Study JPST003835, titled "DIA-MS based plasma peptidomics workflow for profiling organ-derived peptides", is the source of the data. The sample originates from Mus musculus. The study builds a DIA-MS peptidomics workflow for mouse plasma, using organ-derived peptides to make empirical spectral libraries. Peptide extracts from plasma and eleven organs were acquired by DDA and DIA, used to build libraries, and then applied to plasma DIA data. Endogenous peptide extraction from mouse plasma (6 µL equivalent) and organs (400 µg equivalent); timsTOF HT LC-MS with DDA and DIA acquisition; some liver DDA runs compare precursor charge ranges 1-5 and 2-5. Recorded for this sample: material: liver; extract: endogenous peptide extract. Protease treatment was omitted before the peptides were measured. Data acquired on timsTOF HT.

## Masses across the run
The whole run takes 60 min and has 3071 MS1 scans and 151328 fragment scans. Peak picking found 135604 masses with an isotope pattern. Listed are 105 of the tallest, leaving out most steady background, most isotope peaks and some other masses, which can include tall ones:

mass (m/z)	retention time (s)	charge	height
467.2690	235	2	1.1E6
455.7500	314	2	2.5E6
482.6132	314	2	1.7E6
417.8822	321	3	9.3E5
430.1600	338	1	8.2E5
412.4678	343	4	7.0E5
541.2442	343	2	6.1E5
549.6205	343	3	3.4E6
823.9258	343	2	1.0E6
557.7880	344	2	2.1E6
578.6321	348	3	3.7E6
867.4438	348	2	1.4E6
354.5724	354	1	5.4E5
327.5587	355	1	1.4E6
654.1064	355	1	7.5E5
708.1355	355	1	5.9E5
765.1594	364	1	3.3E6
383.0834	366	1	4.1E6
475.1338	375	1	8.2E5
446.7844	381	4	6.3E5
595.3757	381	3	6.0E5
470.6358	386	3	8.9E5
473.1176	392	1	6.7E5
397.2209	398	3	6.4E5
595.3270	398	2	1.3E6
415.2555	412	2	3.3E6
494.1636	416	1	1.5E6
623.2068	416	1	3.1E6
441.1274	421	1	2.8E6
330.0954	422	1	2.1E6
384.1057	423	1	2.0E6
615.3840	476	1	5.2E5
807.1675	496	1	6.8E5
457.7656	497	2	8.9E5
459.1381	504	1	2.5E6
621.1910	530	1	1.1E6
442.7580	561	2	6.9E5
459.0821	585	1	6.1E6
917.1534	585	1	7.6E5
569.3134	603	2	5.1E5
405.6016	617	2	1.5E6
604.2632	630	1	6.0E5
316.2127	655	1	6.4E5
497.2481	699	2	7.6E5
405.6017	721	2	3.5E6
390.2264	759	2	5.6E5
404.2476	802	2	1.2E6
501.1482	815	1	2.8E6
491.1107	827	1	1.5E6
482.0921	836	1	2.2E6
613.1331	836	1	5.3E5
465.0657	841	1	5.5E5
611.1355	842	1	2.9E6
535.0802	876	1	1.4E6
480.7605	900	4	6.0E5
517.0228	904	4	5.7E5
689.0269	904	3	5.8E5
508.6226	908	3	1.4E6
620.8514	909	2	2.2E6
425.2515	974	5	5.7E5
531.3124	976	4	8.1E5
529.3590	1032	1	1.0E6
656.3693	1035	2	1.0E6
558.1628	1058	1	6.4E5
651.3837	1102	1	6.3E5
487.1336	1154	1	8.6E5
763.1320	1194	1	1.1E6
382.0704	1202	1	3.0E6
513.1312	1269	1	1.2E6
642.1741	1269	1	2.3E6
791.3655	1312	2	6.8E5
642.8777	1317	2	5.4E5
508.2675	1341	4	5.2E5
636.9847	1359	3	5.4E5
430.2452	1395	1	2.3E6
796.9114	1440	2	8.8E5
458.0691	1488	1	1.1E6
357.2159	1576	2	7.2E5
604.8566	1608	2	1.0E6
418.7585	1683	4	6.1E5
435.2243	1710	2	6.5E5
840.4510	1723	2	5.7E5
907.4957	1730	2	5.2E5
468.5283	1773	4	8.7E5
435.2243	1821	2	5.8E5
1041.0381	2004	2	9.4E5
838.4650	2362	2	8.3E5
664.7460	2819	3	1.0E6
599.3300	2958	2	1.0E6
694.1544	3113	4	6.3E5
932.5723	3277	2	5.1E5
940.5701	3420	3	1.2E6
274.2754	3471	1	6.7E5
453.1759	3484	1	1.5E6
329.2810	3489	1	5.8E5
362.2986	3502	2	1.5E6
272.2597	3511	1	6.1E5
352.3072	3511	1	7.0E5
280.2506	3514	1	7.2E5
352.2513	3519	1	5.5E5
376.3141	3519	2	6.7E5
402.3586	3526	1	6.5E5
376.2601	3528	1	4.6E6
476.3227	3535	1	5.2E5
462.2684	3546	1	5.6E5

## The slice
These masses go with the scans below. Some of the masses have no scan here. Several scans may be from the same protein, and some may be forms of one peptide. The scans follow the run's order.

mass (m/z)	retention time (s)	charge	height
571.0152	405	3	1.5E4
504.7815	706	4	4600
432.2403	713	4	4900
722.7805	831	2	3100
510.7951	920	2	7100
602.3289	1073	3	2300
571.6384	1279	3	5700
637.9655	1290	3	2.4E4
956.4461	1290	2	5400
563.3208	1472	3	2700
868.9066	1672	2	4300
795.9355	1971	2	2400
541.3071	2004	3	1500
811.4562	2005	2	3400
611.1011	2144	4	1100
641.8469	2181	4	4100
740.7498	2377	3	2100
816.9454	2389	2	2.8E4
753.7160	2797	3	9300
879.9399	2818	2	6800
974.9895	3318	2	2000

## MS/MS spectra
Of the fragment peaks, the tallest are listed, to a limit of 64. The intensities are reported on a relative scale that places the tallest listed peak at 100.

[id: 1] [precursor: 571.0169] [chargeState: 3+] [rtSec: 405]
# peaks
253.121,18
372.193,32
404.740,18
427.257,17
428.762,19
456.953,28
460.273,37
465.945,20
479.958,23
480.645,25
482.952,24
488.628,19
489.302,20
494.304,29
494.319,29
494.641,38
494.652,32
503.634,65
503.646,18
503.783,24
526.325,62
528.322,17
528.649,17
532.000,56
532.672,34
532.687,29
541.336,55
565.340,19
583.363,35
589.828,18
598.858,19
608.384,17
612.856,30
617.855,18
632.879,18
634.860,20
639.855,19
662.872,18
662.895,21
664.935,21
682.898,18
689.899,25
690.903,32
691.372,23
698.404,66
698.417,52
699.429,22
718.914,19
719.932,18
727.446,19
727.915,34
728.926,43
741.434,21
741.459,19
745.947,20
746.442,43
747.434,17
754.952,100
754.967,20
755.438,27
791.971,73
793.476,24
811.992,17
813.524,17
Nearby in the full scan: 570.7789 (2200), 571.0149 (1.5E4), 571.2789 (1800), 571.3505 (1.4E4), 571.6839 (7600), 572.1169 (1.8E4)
Assignment: KKGPTAAQAKSKQAILA
Certainty: 90%
Protein: Endothelial differentiation-related factor 1 (Edf1, Q9JMG1)
Explained peaks:
727.915,y15^2+
791.971,y16^2+ +K
583.363,b6
598.858,b12^2+
662.895,b13^2+ +Q
698.404,b14^2+ +A
754.952,b15^2+ +I
690.903,y14-NH3^2+
718.914,y15-H2O^2+
494.304,b5-H2O
689.899,b14-NH3^2+
745.947,b15-H2O^2+
746.442,b15-NH3^2+
565.340,parent-NH3^3+

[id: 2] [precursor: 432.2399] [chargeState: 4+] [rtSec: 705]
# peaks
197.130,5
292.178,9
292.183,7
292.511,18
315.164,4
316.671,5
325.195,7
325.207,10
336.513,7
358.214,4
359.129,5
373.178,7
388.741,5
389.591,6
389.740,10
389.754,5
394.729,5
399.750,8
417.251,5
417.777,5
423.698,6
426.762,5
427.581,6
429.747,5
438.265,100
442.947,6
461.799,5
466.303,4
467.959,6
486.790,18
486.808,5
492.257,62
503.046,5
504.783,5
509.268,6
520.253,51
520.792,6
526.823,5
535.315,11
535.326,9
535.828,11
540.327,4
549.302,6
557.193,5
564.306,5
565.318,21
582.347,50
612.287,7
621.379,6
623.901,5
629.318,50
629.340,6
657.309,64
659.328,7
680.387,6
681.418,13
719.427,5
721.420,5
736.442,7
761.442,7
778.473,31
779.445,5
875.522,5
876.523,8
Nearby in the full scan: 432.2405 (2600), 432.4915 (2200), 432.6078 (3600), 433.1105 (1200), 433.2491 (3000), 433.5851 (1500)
Assignment: RESFHPPPPVPPRGR
Certainty: 99%
Protein: Phosphoinositide 3-kinase adapter protein 1 (Pik3ap1, Q9EQ32)
Explained peaks:
582.347,y5
681.418,y6 +V
778.473,y7 +P
389.740,y7^2+
875.522,y8 +P
438.265,y8^2+
292.511,y8^3+
486.790,y9^2+ +P
535.315,y10^2+ +P
373.178,b3 +RES
520.253,b4 +F
657.309,b5 +H
565.318,y5-NH3
761.442,y7-NH3
429.747,y8-NH3^2+
492.257,a4
629.318,a5
197.130,internal PV

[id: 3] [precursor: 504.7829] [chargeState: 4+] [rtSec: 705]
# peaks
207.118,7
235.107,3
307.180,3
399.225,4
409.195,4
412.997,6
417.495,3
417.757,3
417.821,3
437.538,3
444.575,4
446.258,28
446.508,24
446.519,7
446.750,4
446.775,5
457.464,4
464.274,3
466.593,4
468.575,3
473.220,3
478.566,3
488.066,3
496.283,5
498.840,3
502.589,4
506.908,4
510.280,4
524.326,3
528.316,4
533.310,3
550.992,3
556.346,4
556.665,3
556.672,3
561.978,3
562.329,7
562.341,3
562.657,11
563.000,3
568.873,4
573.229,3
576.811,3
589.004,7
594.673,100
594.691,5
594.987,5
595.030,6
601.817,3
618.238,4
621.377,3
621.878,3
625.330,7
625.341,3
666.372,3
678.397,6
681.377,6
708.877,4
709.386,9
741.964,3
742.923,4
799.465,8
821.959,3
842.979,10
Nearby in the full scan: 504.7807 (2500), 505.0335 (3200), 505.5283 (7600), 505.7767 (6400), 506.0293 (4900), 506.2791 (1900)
Assignment: SFPSLENSVKPRKQRKD
Certainty: 99%
Protein: Very long chain fatty acid elongase 5 (Elovl5, Q8BHI7)
Explained peaks:
464.274,y7^2+
621.377,y10^2+ +SVK
678.397,y11^2+ +N
742.923,y12^2+ +E
799.465,y13^2+ +L
533.310,y13^3+
842.979,y14^2+ +S
562.329,y14^3+
594.673,y15^3+ +P
446.258,y15^4+
235.107,b2 +SF
446.508,y15^4+ M+1
621.878,y10^2+ M+1

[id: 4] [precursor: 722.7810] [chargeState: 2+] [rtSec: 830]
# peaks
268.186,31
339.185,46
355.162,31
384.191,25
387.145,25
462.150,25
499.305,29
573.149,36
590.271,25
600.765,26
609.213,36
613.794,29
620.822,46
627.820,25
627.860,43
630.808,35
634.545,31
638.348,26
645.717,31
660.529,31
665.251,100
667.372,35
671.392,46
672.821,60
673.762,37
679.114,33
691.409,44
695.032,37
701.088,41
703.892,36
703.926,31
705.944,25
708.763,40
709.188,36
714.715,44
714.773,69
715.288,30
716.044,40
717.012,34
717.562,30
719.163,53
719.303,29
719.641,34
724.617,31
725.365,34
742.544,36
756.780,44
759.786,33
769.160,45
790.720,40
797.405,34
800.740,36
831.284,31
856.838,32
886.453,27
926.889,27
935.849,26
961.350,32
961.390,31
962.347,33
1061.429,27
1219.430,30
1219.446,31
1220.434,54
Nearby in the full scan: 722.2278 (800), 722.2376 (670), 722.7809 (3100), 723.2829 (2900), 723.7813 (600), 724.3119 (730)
Assignment: PQEEDMTDDLDH
Certainty: 90%
Protein: Glycine N-acyltransferase-like protein Keg1 (Keg1, Q9DCY0)
Explained peaks:
384.191,y3 +LDH
715.288,y6 +TDD
961.350,y8 +DM
1219.446,y10 +EE
355.162,b3 +PQE
665.251,y11-H2O^2+
962.347,y8 M+1

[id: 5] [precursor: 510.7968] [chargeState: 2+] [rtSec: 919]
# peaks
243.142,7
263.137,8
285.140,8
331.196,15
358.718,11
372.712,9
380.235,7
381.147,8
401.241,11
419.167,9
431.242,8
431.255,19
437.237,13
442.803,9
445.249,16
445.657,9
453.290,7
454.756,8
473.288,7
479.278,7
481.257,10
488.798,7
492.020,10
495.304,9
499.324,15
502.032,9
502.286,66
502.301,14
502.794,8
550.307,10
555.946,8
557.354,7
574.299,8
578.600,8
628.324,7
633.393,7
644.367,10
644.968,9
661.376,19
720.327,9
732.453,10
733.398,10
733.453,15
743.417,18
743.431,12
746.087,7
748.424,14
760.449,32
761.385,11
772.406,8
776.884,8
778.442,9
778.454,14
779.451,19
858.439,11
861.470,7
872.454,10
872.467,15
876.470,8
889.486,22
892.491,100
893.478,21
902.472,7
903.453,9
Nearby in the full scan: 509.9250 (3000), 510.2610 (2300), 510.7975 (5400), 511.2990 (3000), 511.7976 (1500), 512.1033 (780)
Assignment: KNVRYVEL
Certainty: 98%
Protein: Aldo-keto reductase family 1 member D1 (Akr1d1, Q8VCX1)
Explained peaks:
778.442,y6
892.491,y7 +N
243.142,b2 +KN
661.376,b5 +VRY
331.196,b5^2+
760.449,b6 +V
889.486,b7 +E
445.249,b7^2+
743.417,b6-NH3
872.467,b7-NH3
732.453,a6
502.286,parent-NH3^2+

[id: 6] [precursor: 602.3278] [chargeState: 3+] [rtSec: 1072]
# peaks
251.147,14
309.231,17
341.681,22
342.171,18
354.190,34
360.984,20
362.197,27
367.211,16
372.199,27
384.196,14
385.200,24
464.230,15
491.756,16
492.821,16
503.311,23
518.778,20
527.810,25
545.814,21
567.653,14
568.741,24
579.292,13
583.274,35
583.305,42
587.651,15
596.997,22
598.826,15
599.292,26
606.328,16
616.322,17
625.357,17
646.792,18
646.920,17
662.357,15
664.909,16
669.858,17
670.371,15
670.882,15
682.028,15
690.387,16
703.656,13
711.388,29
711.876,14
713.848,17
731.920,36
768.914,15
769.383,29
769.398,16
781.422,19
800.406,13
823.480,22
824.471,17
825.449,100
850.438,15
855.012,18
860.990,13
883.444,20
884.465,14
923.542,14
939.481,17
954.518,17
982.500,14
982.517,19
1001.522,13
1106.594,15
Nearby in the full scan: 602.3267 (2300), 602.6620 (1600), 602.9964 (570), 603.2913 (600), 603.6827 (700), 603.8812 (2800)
Assignment: RGASPNVSNVKVETPLH
Certainty: 99%
Protein: Ankyrin-1 (Ank1, Q02357)
Explained peaks:
823.480,y7
372.199,b4
583.305,b6 +PN
341.681,b7^2+ +V
769.398,b8 +S
385.200,b8^2+
883.444,b9 +N
982.500,b10 +V
491.756,b10^2+
669.858,b13^2+ +KVE
768.914,b15^2+ +TP
825.449,b16^2+ +L
1106.594,y10-NH3
354.190,b4-H2O
711.388,b14-H2O^2+
711.876,b14-NH3^2+

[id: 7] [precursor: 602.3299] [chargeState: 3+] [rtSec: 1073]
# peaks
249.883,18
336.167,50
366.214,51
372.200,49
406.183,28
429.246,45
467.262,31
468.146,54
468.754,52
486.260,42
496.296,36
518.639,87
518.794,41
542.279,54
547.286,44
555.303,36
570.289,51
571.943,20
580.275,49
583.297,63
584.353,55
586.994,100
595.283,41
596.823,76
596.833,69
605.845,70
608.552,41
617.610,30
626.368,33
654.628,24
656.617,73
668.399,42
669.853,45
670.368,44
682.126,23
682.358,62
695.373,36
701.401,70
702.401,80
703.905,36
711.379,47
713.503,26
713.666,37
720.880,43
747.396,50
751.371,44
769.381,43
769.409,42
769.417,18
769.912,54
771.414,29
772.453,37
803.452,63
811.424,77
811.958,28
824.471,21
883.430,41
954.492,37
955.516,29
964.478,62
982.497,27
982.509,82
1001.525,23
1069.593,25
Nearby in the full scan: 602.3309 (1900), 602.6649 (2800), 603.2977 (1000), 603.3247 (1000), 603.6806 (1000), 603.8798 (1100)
Same precursor as scan 6 and at about the same time. The peaks in common include that scan's b4, b6, b9, b10 and b13^2+.
Assignment: RGASPNVSNVKVETPLH
Certainty: 99%
Protein: Ankyrin-1 (Ank1, Q02357)
Explained peaks:
366.214,y3 +PLH
467.262,y4 +T
695.373,y6 +VE
518.794,y9^2+ +NVK
372.200,b4
583.297,b6 +PN
682.358,b7 +V
883.430,b9 +SN
982.509,b10 +V
669.853,b13^2+ +KVE
547.286,b11-NH3^2+
596.823,b12-NH3^2+
711.379,b14-H2O^2+
555.303,a6
429.246,internal SNVK

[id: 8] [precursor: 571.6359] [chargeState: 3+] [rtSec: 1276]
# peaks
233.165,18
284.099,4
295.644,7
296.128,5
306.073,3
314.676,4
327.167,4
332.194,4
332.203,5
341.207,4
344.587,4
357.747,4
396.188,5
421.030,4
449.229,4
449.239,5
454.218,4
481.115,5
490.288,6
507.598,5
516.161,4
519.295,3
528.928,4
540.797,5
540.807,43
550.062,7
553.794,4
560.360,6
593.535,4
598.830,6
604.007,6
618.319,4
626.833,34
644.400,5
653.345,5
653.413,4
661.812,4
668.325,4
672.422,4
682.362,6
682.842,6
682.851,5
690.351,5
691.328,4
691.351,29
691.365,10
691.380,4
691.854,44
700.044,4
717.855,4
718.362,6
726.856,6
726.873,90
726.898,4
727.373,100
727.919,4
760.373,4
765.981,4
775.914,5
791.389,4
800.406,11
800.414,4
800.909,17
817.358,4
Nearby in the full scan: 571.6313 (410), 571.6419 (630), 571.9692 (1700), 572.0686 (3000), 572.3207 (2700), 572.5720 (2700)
Assignment: LFAEGDTPVPHARRF
Certainty: 99%
Protein: Nicotinate-nucleotide pyrophosphorylase [carboxylating] (Qprt, Q91X91)
Explained peaks:
490.288,y8^2+
540.807,y9^2+ +T
626.833,y11^2+ +GD
691.351,y12^2+ +E
726.873,y13^2+ +A
800.406,y14^2+ +F
332.194,b3 +LFA
618.319,b12^2+
682.842,y12-NH3^2+
717.855,y13-H2O^2+
718.362,y13-NH3^2+
791.389,y14-H2O^2+
233.165,a2
691.854,y12^2+ M+1
727.373,y13^2+ M+1
800.909,y14^2+ M+1

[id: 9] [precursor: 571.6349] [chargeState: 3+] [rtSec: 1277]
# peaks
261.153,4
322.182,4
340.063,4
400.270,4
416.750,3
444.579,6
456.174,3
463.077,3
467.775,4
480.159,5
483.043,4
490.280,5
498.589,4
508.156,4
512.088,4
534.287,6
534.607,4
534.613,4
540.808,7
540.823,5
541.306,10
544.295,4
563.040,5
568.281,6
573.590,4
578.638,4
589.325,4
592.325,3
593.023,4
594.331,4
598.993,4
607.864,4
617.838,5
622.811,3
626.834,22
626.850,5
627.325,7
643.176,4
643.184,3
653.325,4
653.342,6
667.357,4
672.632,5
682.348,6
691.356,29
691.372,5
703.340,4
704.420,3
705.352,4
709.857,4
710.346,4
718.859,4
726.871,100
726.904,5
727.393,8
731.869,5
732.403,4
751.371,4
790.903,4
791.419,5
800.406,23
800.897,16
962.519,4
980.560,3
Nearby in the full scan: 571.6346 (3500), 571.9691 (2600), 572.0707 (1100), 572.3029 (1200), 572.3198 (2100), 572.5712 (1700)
Same precursor as scan 8 and at about the same time. The peaks in common include scan 8's y8^2+, y9^2+, y11^2+, y12^2+, y13^2+ and y14^2+.
Assignment: LFAEGDTPVPHARRF
Certainty: 99%
Protein: Nicotinate-nucleotide pyrophosphorylase [carboxylating] (Qprt, Q91X91)
Explained peaks:
322.182,y2 +RF
490.280,y8^2+
540.808,y9^2+ +T
626.834,y11^2+ +GD
691.356,y12^2+ +E
726.871,y13^2+ +A
800.406,y14^2+ +F
962.519,y8-NH3
589.325,y10-H2O^2+
682.348,y12-H2O^2+
541.306,y9^2+ M+1

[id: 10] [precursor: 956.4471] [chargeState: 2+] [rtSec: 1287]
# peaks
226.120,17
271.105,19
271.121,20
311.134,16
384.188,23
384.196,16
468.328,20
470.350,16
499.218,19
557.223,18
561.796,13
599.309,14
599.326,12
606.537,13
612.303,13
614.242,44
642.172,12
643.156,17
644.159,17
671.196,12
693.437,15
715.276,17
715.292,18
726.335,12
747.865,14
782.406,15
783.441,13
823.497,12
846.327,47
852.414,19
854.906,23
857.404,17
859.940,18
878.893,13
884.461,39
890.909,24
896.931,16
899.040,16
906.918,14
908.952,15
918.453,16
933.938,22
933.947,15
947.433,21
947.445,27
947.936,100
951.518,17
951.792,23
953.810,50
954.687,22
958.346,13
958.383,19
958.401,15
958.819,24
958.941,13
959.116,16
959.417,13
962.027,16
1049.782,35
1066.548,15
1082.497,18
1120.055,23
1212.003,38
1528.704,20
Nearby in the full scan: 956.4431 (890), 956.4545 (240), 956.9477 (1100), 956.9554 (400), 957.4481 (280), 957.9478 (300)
Assignment: VVIRPQEEDMTDDLDH
Certainty: 99%
Protein: Glycine N-acyltransferase-like protein Keg1 (Keg1, Q9DCY0)
Explained peaks:
271.105,y2 +DH
384.188,y3 +L
499.218,y4 +D
614.242,y5 +D
715.292,y6 +T
846.327,y7 +M
906.918,y15^2+
468.328,b4
693.437,b6 +PQ
951.518,b8 +EE
1066.548,b9 +D
599.309,b10^2+ +M
1528.704,b13 +TDD
878.893,b15^2+ +LD
947.433,parent-H2O^2+
947.936,parent-NH3^2+

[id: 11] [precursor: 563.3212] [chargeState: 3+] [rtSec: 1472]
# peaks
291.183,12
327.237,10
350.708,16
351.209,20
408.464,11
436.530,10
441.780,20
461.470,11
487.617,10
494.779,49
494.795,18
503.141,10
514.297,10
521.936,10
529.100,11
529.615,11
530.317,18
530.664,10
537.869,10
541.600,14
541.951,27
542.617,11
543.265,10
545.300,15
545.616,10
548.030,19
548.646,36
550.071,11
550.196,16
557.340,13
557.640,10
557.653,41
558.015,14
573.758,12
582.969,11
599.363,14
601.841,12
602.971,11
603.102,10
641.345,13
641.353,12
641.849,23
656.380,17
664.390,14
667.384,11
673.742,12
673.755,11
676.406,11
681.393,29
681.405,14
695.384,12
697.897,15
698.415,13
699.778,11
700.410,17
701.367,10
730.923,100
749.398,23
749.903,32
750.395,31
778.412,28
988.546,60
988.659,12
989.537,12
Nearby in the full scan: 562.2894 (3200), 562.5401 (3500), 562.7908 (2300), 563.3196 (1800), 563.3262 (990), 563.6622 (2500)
Assignment: SRNKLTPLDQQLFK
Certainty: 90%
Protein: Glycine N-acyltransferase-like protein Keg1 (Keg1, Q9DCY0)
Explained peaks:
778.412,y6
988.546,y8 +PL
494.779,y8^2+
545.300,y9^2+ +T
601.841,y10^2+ +L
599.363,b5
700.410,b6 +T
350.708,b6^2+
641.345,b11^2+
697.897,b12^2+ +L
291.183,b5-H2O^2+
557.640,parent-NH3^3+

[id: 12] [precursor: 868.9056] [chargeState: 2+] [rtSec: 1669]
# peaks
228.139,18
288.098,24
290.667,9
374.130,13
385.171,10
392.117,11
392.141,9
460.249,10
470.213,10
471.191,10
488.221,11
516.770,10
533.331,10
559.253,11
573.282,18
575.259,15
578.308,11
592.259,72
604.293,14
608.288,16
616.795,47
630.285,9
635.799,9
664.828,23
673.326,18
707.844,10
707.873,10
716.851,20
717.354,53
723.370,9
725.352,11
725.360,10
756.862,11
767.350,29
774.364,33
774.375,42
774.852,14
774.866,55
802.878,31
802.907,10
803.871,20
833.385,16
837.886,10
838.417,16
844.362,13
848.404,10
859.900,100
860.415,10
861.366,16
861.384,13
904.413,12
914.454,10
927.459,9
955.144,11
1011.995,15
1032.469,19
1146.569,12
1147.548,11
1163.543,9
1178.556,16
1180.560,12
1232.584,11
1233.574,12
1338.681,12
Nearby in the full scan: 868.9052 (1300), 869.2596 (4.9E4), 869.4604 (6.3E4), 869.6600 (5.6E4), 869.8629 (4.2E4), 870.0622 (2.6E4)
Assignment: (ac)-MNLSAAHHQISLSDGN
Certainty: 99%
Protein: Aldo-keto reductase family 1 member D1 (Akr1d1, Q8VCX1)
Explained peaks:
392.141,y4
592.259,y6 +SL
833.385,y8 +QI
1178.556,y11 +AHH
725.360,y14^2+ +LSA
288.098,b2 +(ac)-MN
488.221,b4 +LS
559.253,b5 +A
630.285,b6 +A
767.350,b7 +H
904.413,b8 +H
1032.469,b9 +Q
573.282,b10^2+ +I
1232.584,b11 +S
616.795,b11^2+
673.326,b12^2+ +L
716.851,b13^2+ +S
774.364,b14^2+ +D
802.878,b15^2+ +G
374.130,y4-H2O
470.213,b4-H2O
471.191,b4-NH3
608.288,b11-NH3^2+
664.828,b12-NH3^2+
707.844,b13-H2O^2+
859.900,parent-H2O^2+
774.866,b14^2+ M+1

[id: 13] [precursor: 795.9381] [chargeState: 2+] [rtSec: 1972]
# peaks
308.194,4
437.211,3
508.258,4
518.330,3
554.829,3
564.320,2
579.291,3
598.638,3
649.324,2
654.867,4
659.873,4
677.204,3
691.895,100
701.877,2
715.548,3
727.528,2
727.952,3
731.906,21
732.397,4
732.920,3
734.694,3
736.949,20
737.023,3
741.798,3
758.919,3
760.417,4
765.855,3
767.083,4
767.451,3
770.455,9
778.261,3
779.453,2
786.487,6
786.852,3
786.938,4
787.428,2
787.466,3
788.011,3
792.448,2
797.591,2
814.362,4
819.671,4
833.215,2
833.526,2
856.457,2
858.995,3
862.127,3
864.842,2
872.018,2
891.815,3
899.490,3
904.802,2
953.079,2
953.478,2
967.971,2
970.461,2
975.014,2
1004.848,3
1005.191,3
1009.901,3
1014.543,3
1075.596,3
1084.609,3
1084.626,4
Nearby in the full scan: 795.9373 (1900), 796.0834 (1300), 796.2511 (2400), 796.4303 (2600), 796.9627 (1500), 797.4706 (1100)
Assignment: AGPGPGAALESPRQLLG
Certainty: 99%
Protein: E3 ubiquitin-protein ligase HECTD3 (Hectd3, Q3U487)
Explained peaks:
770.455,y7
899.490,y8 +E
654.867,y13^2+
731.906,y15^2+ +PG
760.417,y16^2+ +G
437.211,b6
508.258,b7 +A
579.291,b8 +A
701.877,b15^2+
786.938,parent-H2O^2+
787.428,parent-NH3^2+

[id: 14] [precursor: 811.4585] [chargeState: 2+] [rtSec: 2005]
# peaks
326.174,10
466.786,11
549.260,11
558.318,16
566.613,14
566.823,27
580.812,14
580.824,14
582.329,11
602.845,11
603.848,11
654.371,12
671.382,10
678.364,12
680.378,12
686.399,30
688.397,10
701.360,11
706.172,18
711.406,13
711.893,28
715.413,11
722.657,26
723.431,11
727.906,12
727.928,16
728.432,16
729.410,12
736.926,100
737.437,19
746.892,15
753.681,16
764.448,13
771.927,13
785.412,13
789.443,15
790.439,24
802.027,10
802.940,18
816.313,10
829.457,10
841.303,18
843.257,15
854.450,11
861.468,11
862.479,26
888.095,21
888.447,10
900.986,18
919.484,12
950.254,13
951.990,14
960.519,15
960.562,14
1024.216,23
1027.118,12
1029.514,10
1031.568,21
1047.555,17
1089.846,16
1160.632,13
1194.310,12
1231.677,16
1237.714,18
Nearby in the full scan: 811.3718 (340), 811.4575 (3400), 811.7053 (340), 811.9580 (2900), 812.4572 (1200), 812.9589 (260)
Assignment: TVGQLYKEQLAKLM
Certainty: 99%
Protein: Myosin-9 (Myh9, Q8VDD5)
Explained peaks:
960.562,y8
711.406,y12^2+
790.439,b7
919.484,b8 +E
1047.555,b9 +Q
1160.632,b10 +L
580.824,b10^2+
1231.677,b11 +A
680.378,b12^2+ +K
736.926,b13^2+ +L
686.399,y6-NH3
671.382,b12-H2O^2+
727.928,b13-H2O^2+
802.940,parent-NH3^2+
728.432,b13-H2O^2+ M+1

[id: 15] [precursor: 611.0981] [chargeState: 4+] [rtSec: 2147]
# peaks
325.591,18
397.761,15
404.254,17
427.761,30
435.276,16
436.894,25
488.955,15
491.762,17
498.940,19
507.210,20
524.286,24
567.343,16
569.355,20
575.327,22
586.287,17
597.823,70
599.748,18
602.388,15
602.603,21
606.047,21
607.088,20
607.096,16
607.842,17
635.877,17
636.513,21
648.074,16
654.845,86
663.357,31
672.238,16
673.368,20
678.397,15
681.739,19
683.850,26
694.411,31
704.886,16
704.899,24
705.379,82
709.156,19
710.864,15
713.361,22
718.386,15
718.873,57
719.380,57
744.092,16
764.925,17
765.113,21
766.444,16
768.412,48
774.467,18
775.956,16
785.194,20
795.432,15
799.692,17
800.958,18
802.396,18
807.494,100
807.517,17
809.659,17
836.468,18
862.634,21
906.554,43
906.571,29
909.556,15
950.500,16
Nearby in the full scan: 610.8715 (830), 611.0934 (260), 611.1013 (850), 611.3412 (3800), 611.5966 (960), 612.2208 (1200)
Assignment: FLARRTNSTFNQVVLKRLFM
Certainty: 90%
Protein: Large ribosomal subunit protein eL18 (Rpl18, P35980)
Explained peaks:
694.411,y5
807.494,y6 +L
404.254,y6^2+
906.554,y7 +V
567.343,y9^2+ +QV
524.286,b9^2+
597.823,b10^2+ +F
654.845,b11^2+ +N
436.894,b11^3+
718.873,b12^2+ +Q
768.412,b13^2+ +V
719.380,b12^2+ M+1

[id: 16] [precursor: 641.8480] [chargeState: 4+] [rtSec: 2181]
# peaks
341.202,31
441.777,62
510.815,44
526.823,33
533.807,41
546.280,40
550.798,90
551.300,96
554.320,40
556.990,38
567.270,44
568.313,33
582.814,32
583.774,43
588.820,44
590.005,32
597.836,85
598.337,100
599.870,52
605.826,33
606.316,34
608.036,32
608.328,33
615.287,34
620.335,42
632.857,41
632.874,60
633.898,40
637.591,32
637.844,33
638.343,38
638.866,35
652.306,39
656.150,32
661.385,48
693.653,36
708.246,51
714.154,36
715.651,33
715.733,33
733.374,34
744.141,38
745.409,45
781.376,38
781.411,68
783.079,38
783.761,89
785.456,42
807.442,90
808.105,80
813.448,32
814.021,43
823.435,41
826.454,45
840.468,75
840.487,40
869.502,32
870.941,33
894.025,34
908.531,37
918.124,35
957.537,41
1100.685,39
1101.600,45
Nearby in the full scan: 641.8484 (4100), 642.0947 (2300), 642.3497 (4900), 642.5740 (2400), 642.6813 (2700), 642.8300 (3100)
Assignment: SGAGEHLKTDLLLEPYNKYRFL
Certainty: 90%
Protein: Myosin-9 (Myh9, Q8VDD5)
Explained peaks:
598.337,y4
840.468,y6 +NK
550.798,y8^2+ +PY
783.761,y19^3+
807.442,y20^3+ +A
826.454,y21^3+ +G
652.306,b7
781.411,b15^2+
823.435,y6-NH3
606.316,y9-H2O^2+
546.280,b11-H2O^2+
637.591,parent-NH3^4+
551.300,y8^2+ M+1
637.844,parent-NH3^4+ M+1

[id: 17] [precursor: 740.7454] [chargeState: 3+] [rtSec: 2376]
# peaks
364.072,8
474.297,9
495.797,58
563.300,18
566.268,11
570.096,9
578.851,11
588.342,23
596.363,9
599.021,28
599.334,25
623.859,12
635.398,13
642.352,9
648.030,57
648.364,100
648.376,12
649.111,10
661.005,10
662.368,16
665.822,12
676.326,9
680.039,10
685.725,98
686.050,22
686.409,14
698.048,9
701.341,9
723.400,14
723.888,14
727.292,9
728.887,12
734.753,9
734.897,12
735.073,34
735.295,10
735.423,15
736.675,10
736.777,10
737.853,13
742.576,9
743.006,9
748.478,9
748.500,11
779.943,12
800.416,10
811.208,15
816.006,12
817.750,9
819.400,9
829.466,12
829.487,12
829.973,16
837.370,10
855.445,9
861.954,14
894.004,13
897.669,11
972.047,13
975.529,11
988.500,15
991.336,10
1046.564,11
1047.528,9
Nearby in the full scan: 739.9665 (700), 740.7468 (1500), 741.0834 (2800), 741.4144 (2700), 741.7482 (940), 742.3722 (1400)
Assignment: KLQKHIQNPSAAELVHFLF
Certainty: 99%
Protein: Epidermal growth factor receptor kinase substrate 8-like protein 2 (Eps8l2, Q99K30)
Explained peaks:
563.300,y4
662.368,y5 +V
975.529,y8 +AEL
1046.564,y9 +A
861.954,y15^2+
698.048,y18^3+ +LQK
635.398,b5
748.478,b6 +I
495.797,b8^2+ +QN
723.400,b13^2+
779.943,b14^2+ +L
829.466,b15^2+ +V
734.753,parent-H2O^3+
735.073,parent-NH3^3+
829.973,b15^2+ M+1

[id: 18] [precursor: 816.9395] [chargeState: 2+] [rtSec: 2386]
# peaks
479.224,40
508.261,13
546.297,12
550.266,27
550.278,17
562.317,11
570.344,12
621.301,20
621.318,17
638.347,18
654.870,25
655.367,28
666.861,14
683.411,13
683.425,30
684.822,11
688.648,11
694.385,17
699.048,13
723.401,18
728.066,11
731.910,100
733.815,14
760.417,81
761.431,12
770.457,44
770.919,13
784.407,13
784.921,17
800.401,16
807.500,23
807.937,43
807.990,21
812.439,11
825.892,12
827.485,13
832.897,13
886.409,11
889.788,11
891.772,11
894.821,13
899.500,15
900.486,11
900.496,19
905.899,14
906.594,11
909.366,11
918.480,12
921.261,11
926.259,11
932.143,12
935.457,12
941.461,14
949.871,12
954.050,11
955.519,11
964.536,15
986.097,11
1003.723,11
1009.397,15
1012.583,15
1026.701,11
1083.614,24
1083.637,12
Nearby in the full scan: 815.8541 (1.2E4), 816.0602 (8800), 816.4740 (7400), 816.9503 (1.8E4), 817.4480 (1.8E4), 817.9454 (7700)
Against scan 13, this peptide measures about 42.00 Da heavier. The peaks in common include that scan's y7, y8, y13^2+, y15^2+ and y16^2+. Moved by the same mass: scan 13's b6 to 479.224, b7 to 550.266, b8 to 621.301.
Assignment: (ac)-AGPGPGAALESPRQLLG
Certainty: 99%
Protein: E3 ubiquitin-protein ligase HECTD3 (Hectd3, Q3U487)
Explained peaks:
683.425,y6
770.457,y7 +S
899.500,y8 +E
1012.583,y9 +L
1083.614,y10 +A
654.870,y13^2+ +PGA
731.910,y15^2+ +PG
760.417,y16^2+ +G
479.224,b6
550.266,b7 +A
621.301,b8 +A
723.401,y15-NH3^2+
770.919,b16-NH3^2+
807.937,parent-H2O^2+
655.367,y13^2+ M+1

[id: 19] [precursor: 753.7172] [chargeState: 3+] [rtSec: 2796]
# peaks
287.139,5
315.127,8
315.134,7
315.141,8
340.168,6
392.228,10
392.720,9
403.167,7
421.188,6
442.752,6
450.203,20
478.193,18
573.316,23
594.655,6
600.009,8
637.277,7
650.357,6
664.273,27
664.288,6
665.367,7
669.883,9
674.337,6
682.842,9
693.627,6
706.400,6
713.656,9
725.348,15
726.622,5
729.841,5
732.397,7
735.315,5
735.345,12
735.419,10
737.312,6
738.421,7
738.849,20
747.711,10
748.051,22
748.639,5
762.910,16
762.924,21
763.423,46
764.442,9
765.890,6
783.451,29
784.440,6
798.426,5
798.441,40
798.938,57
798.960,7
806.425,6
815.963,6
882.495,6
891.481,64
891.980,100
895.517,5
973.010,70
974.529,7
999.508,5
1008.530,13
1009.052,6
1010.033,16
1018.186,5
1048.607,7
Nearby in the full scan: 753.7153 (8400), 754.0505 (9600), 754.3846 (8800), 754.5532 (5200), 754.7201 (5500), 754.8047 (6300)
Assignment: GGEAYWAGGLHLYTPLPFRPG
Certainty: 90%
Protein: Sorting and assembly machinery component 50 homolog (Samm50, Q8BGH2)
Explained peaks:
573.316,y5
783.451,y7 +PL
392.228,y7^2+
442.752,y8^2+ +T
762.924,y14^2+
798.441,y15^2+ +A
891.481,y16^2+ +W
973.010,y17^2+ +Y
1008.530,y18^2+ +A
315.127,b4
478.193,b5 +Y
664.273,b6 +W
735.315,b7 +A
738.849,b14^2+
999.508,y18-H2O^2+
729.841,b14-H2O^2+
747.711,parent-H2O^3+
748.051,parent-NH3^3+
421.188,internal AYW
798.938,y15^2+ M+1
891.980,y16^2+ M+1

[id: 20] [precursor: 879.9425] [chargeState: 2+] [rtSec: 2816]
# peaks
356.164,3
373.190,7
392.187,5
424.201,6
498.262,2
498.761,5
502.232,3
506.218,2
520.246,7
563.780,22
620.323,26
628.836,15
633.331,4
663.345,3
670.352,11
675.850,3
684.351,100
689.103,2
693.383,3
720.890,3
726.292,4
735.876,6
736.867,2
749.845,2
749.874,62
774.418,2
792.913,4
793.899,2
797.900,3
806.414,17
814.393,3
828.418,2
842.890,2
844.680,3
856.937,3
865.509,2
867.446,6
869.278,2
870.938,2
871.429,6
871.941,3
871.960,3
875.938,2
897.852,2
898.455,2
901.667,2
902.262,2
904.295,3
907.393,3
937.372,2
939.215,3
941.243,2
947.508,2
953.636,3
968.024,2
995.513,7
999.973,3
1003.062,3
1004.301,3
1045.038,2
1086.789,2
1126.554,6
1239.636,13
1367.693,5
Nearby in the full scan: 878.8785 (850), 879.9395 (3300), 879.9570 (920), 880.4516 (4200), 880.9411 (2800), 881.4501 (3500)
Assignment: (ac)-MLHLRSSQMLQMLE
Certainty: 99%
Protein: Glycine N-acyltransferase-like protein (Gm4952, Q5FW57)
Explained peaks:
392.187,y3 +MLE
520.246,y4 +Q
633.331,y5 +L
736.867,y12^2+
424.201,b3 +(ac)-MLH
693.383,b5 +LR
867.446,b7 +SS
995.513,b8 +Q
498.262,b8^2+
1126.554,b9 +M
563.780,b9^2+
1239.636,b10 +L
620.323,b10^2+
1367.693,b11 +Q
684.351,b11^2+
749.874,b12^2+ +M
806.414,b13^2+ +L
502.232,y4-H2O
797.900,b13-NH3^2+
870.938,parent-H2O^2+
871.429,parent-NH3^2+
373.190,internal QML

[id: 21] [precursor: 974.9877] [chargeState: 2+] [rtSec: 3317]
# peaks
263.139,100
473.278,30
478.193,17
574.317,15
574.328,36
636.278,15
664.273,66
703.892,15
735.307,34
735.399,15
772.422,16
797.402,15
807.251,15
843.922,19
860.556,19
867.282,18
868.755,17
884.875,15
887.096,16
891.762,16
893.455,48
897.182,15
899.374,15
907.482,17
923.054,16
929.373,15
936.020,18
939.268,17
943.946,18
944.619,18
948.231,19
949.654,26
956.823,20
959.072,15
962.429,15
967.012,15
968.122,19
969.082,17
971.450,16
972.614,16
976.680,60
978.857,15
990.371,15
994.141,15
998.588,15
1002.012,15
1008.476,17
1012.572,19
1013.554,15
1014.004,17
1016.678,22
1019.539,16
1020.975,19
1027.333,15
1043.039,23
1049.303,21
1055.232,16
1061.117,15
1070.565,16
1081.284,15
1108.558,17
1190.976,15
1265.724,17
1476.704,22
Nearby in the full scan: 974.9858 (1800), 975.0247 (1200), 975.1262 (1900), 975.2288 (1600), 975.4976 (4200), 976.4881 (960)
Relative to scan 19, this peptide measures about 310.17 Da lighter. Recurring here: that scan's b5, b6 and b7. Moved by the same mass: scan 19's y5 to 263.139 (y2 here), y7 to 473.278 (y4 here).
Assignment: GGEAYWAGGLHLYTPLPF
Certainty: 90%
Protein: Sorting and assembly machinery component 50 homolog (Samm50, Q8BGH2)
Explained peaks:
263.139,y2 +PF
473.278,y4 +PL
574.328,y5 +T
478.193,b5
664.273,b6 +W
735.307,b7 +A
962.429,b10 +GGL
1476.704,b14
843.922,b16^2+ +PL
636.278,a6

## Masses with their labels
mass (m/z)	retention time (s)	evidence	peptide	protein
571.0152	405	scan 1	KKGPTAAQAKSKQAILA	Edf1
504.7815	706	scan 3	SFPSLENSVKPRKQRKD	Elovl5
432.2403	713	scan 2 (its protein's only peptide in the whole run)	RESFHPPPPVPPRGR	Pik3ap1 (rests on one peptide)
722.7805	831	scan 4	PQEEDMTDDLDH	Keg1
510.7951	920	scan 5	KNVRYVEL	Akr1d1
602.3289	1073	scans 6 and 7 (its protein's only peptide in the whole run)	RGASPNVSNVKVETPLH	Ank1 (rests on one peptide)
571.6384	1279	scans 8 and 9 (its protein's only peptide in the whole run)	LFAEGDTPVPHARRF	Qprt (rests on one peptide)
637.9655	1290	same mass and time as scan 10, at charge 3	VVIRPQEEDMTDDLDH	Keg1
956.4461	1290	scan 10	VVIRPQEEDMTDDLDH	Keg1
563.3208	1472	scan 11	SRNKLTPLDQQLFK	Keg1
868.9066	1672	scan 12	(ac)-MNLSAAHHQISLSDGN	Akr1d1
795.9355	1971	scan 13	AGPGPGAALESPRQLLG	Hectd3
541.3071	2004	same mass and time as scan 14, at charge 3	TVGQLYKEQLAKLM	Myh9
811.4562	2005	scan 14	TVGQLYKEQLAKLM	Myh9
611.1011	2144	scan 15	FLARRTNSTFNQVVLKRLFM	Rpl18
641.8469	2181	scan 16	SGAGEHLKTDLLLEPYNKYRFL	Myh9
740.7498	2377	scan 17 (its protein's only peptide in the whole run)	KLQKHIQNPSAAELVHFLF	Eps8l2 (rests on one peptide)
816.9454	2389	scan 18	(ac)-AGPGPGAALESPRQLLG	Hectd3
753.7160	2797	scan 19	GGEAYWAGGLHLYTPLPFRPG	Samm50
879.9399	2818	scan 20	(ac)-MLHLRSSQMLQMLE	Gm4952
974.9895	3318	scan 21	GGEAYWAGGLHLYTPLPF	Samm50

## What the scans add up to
- Scans 4, 10 and 11: 3 peptides of Glycine N-acyltransferase-like protein Keg1 (Keg1, Q9DCY0). These scans cover residues 55-70 and 155-168 of its 295 residues.
- Scans 5 and 12: 2 peptides of Aldo-keto reductase family 1 member D1 (Akr1d1, Q8VCX1). These scans cover residues 1-16 and 303-310 of its 325 residues.
- Scans 14 and 16: 2 peptides of Myosin-9 (Myh9, Q8VDD5). These scans cover residues 282-303 and 645-658 of its 1960 residues.
- Scans 19 and 21: 2 peptides of Sorting and assembly machinery component 50 homolog (Samm50, Q8BGH2). These scans cover residues 363-383 of its 469 residues.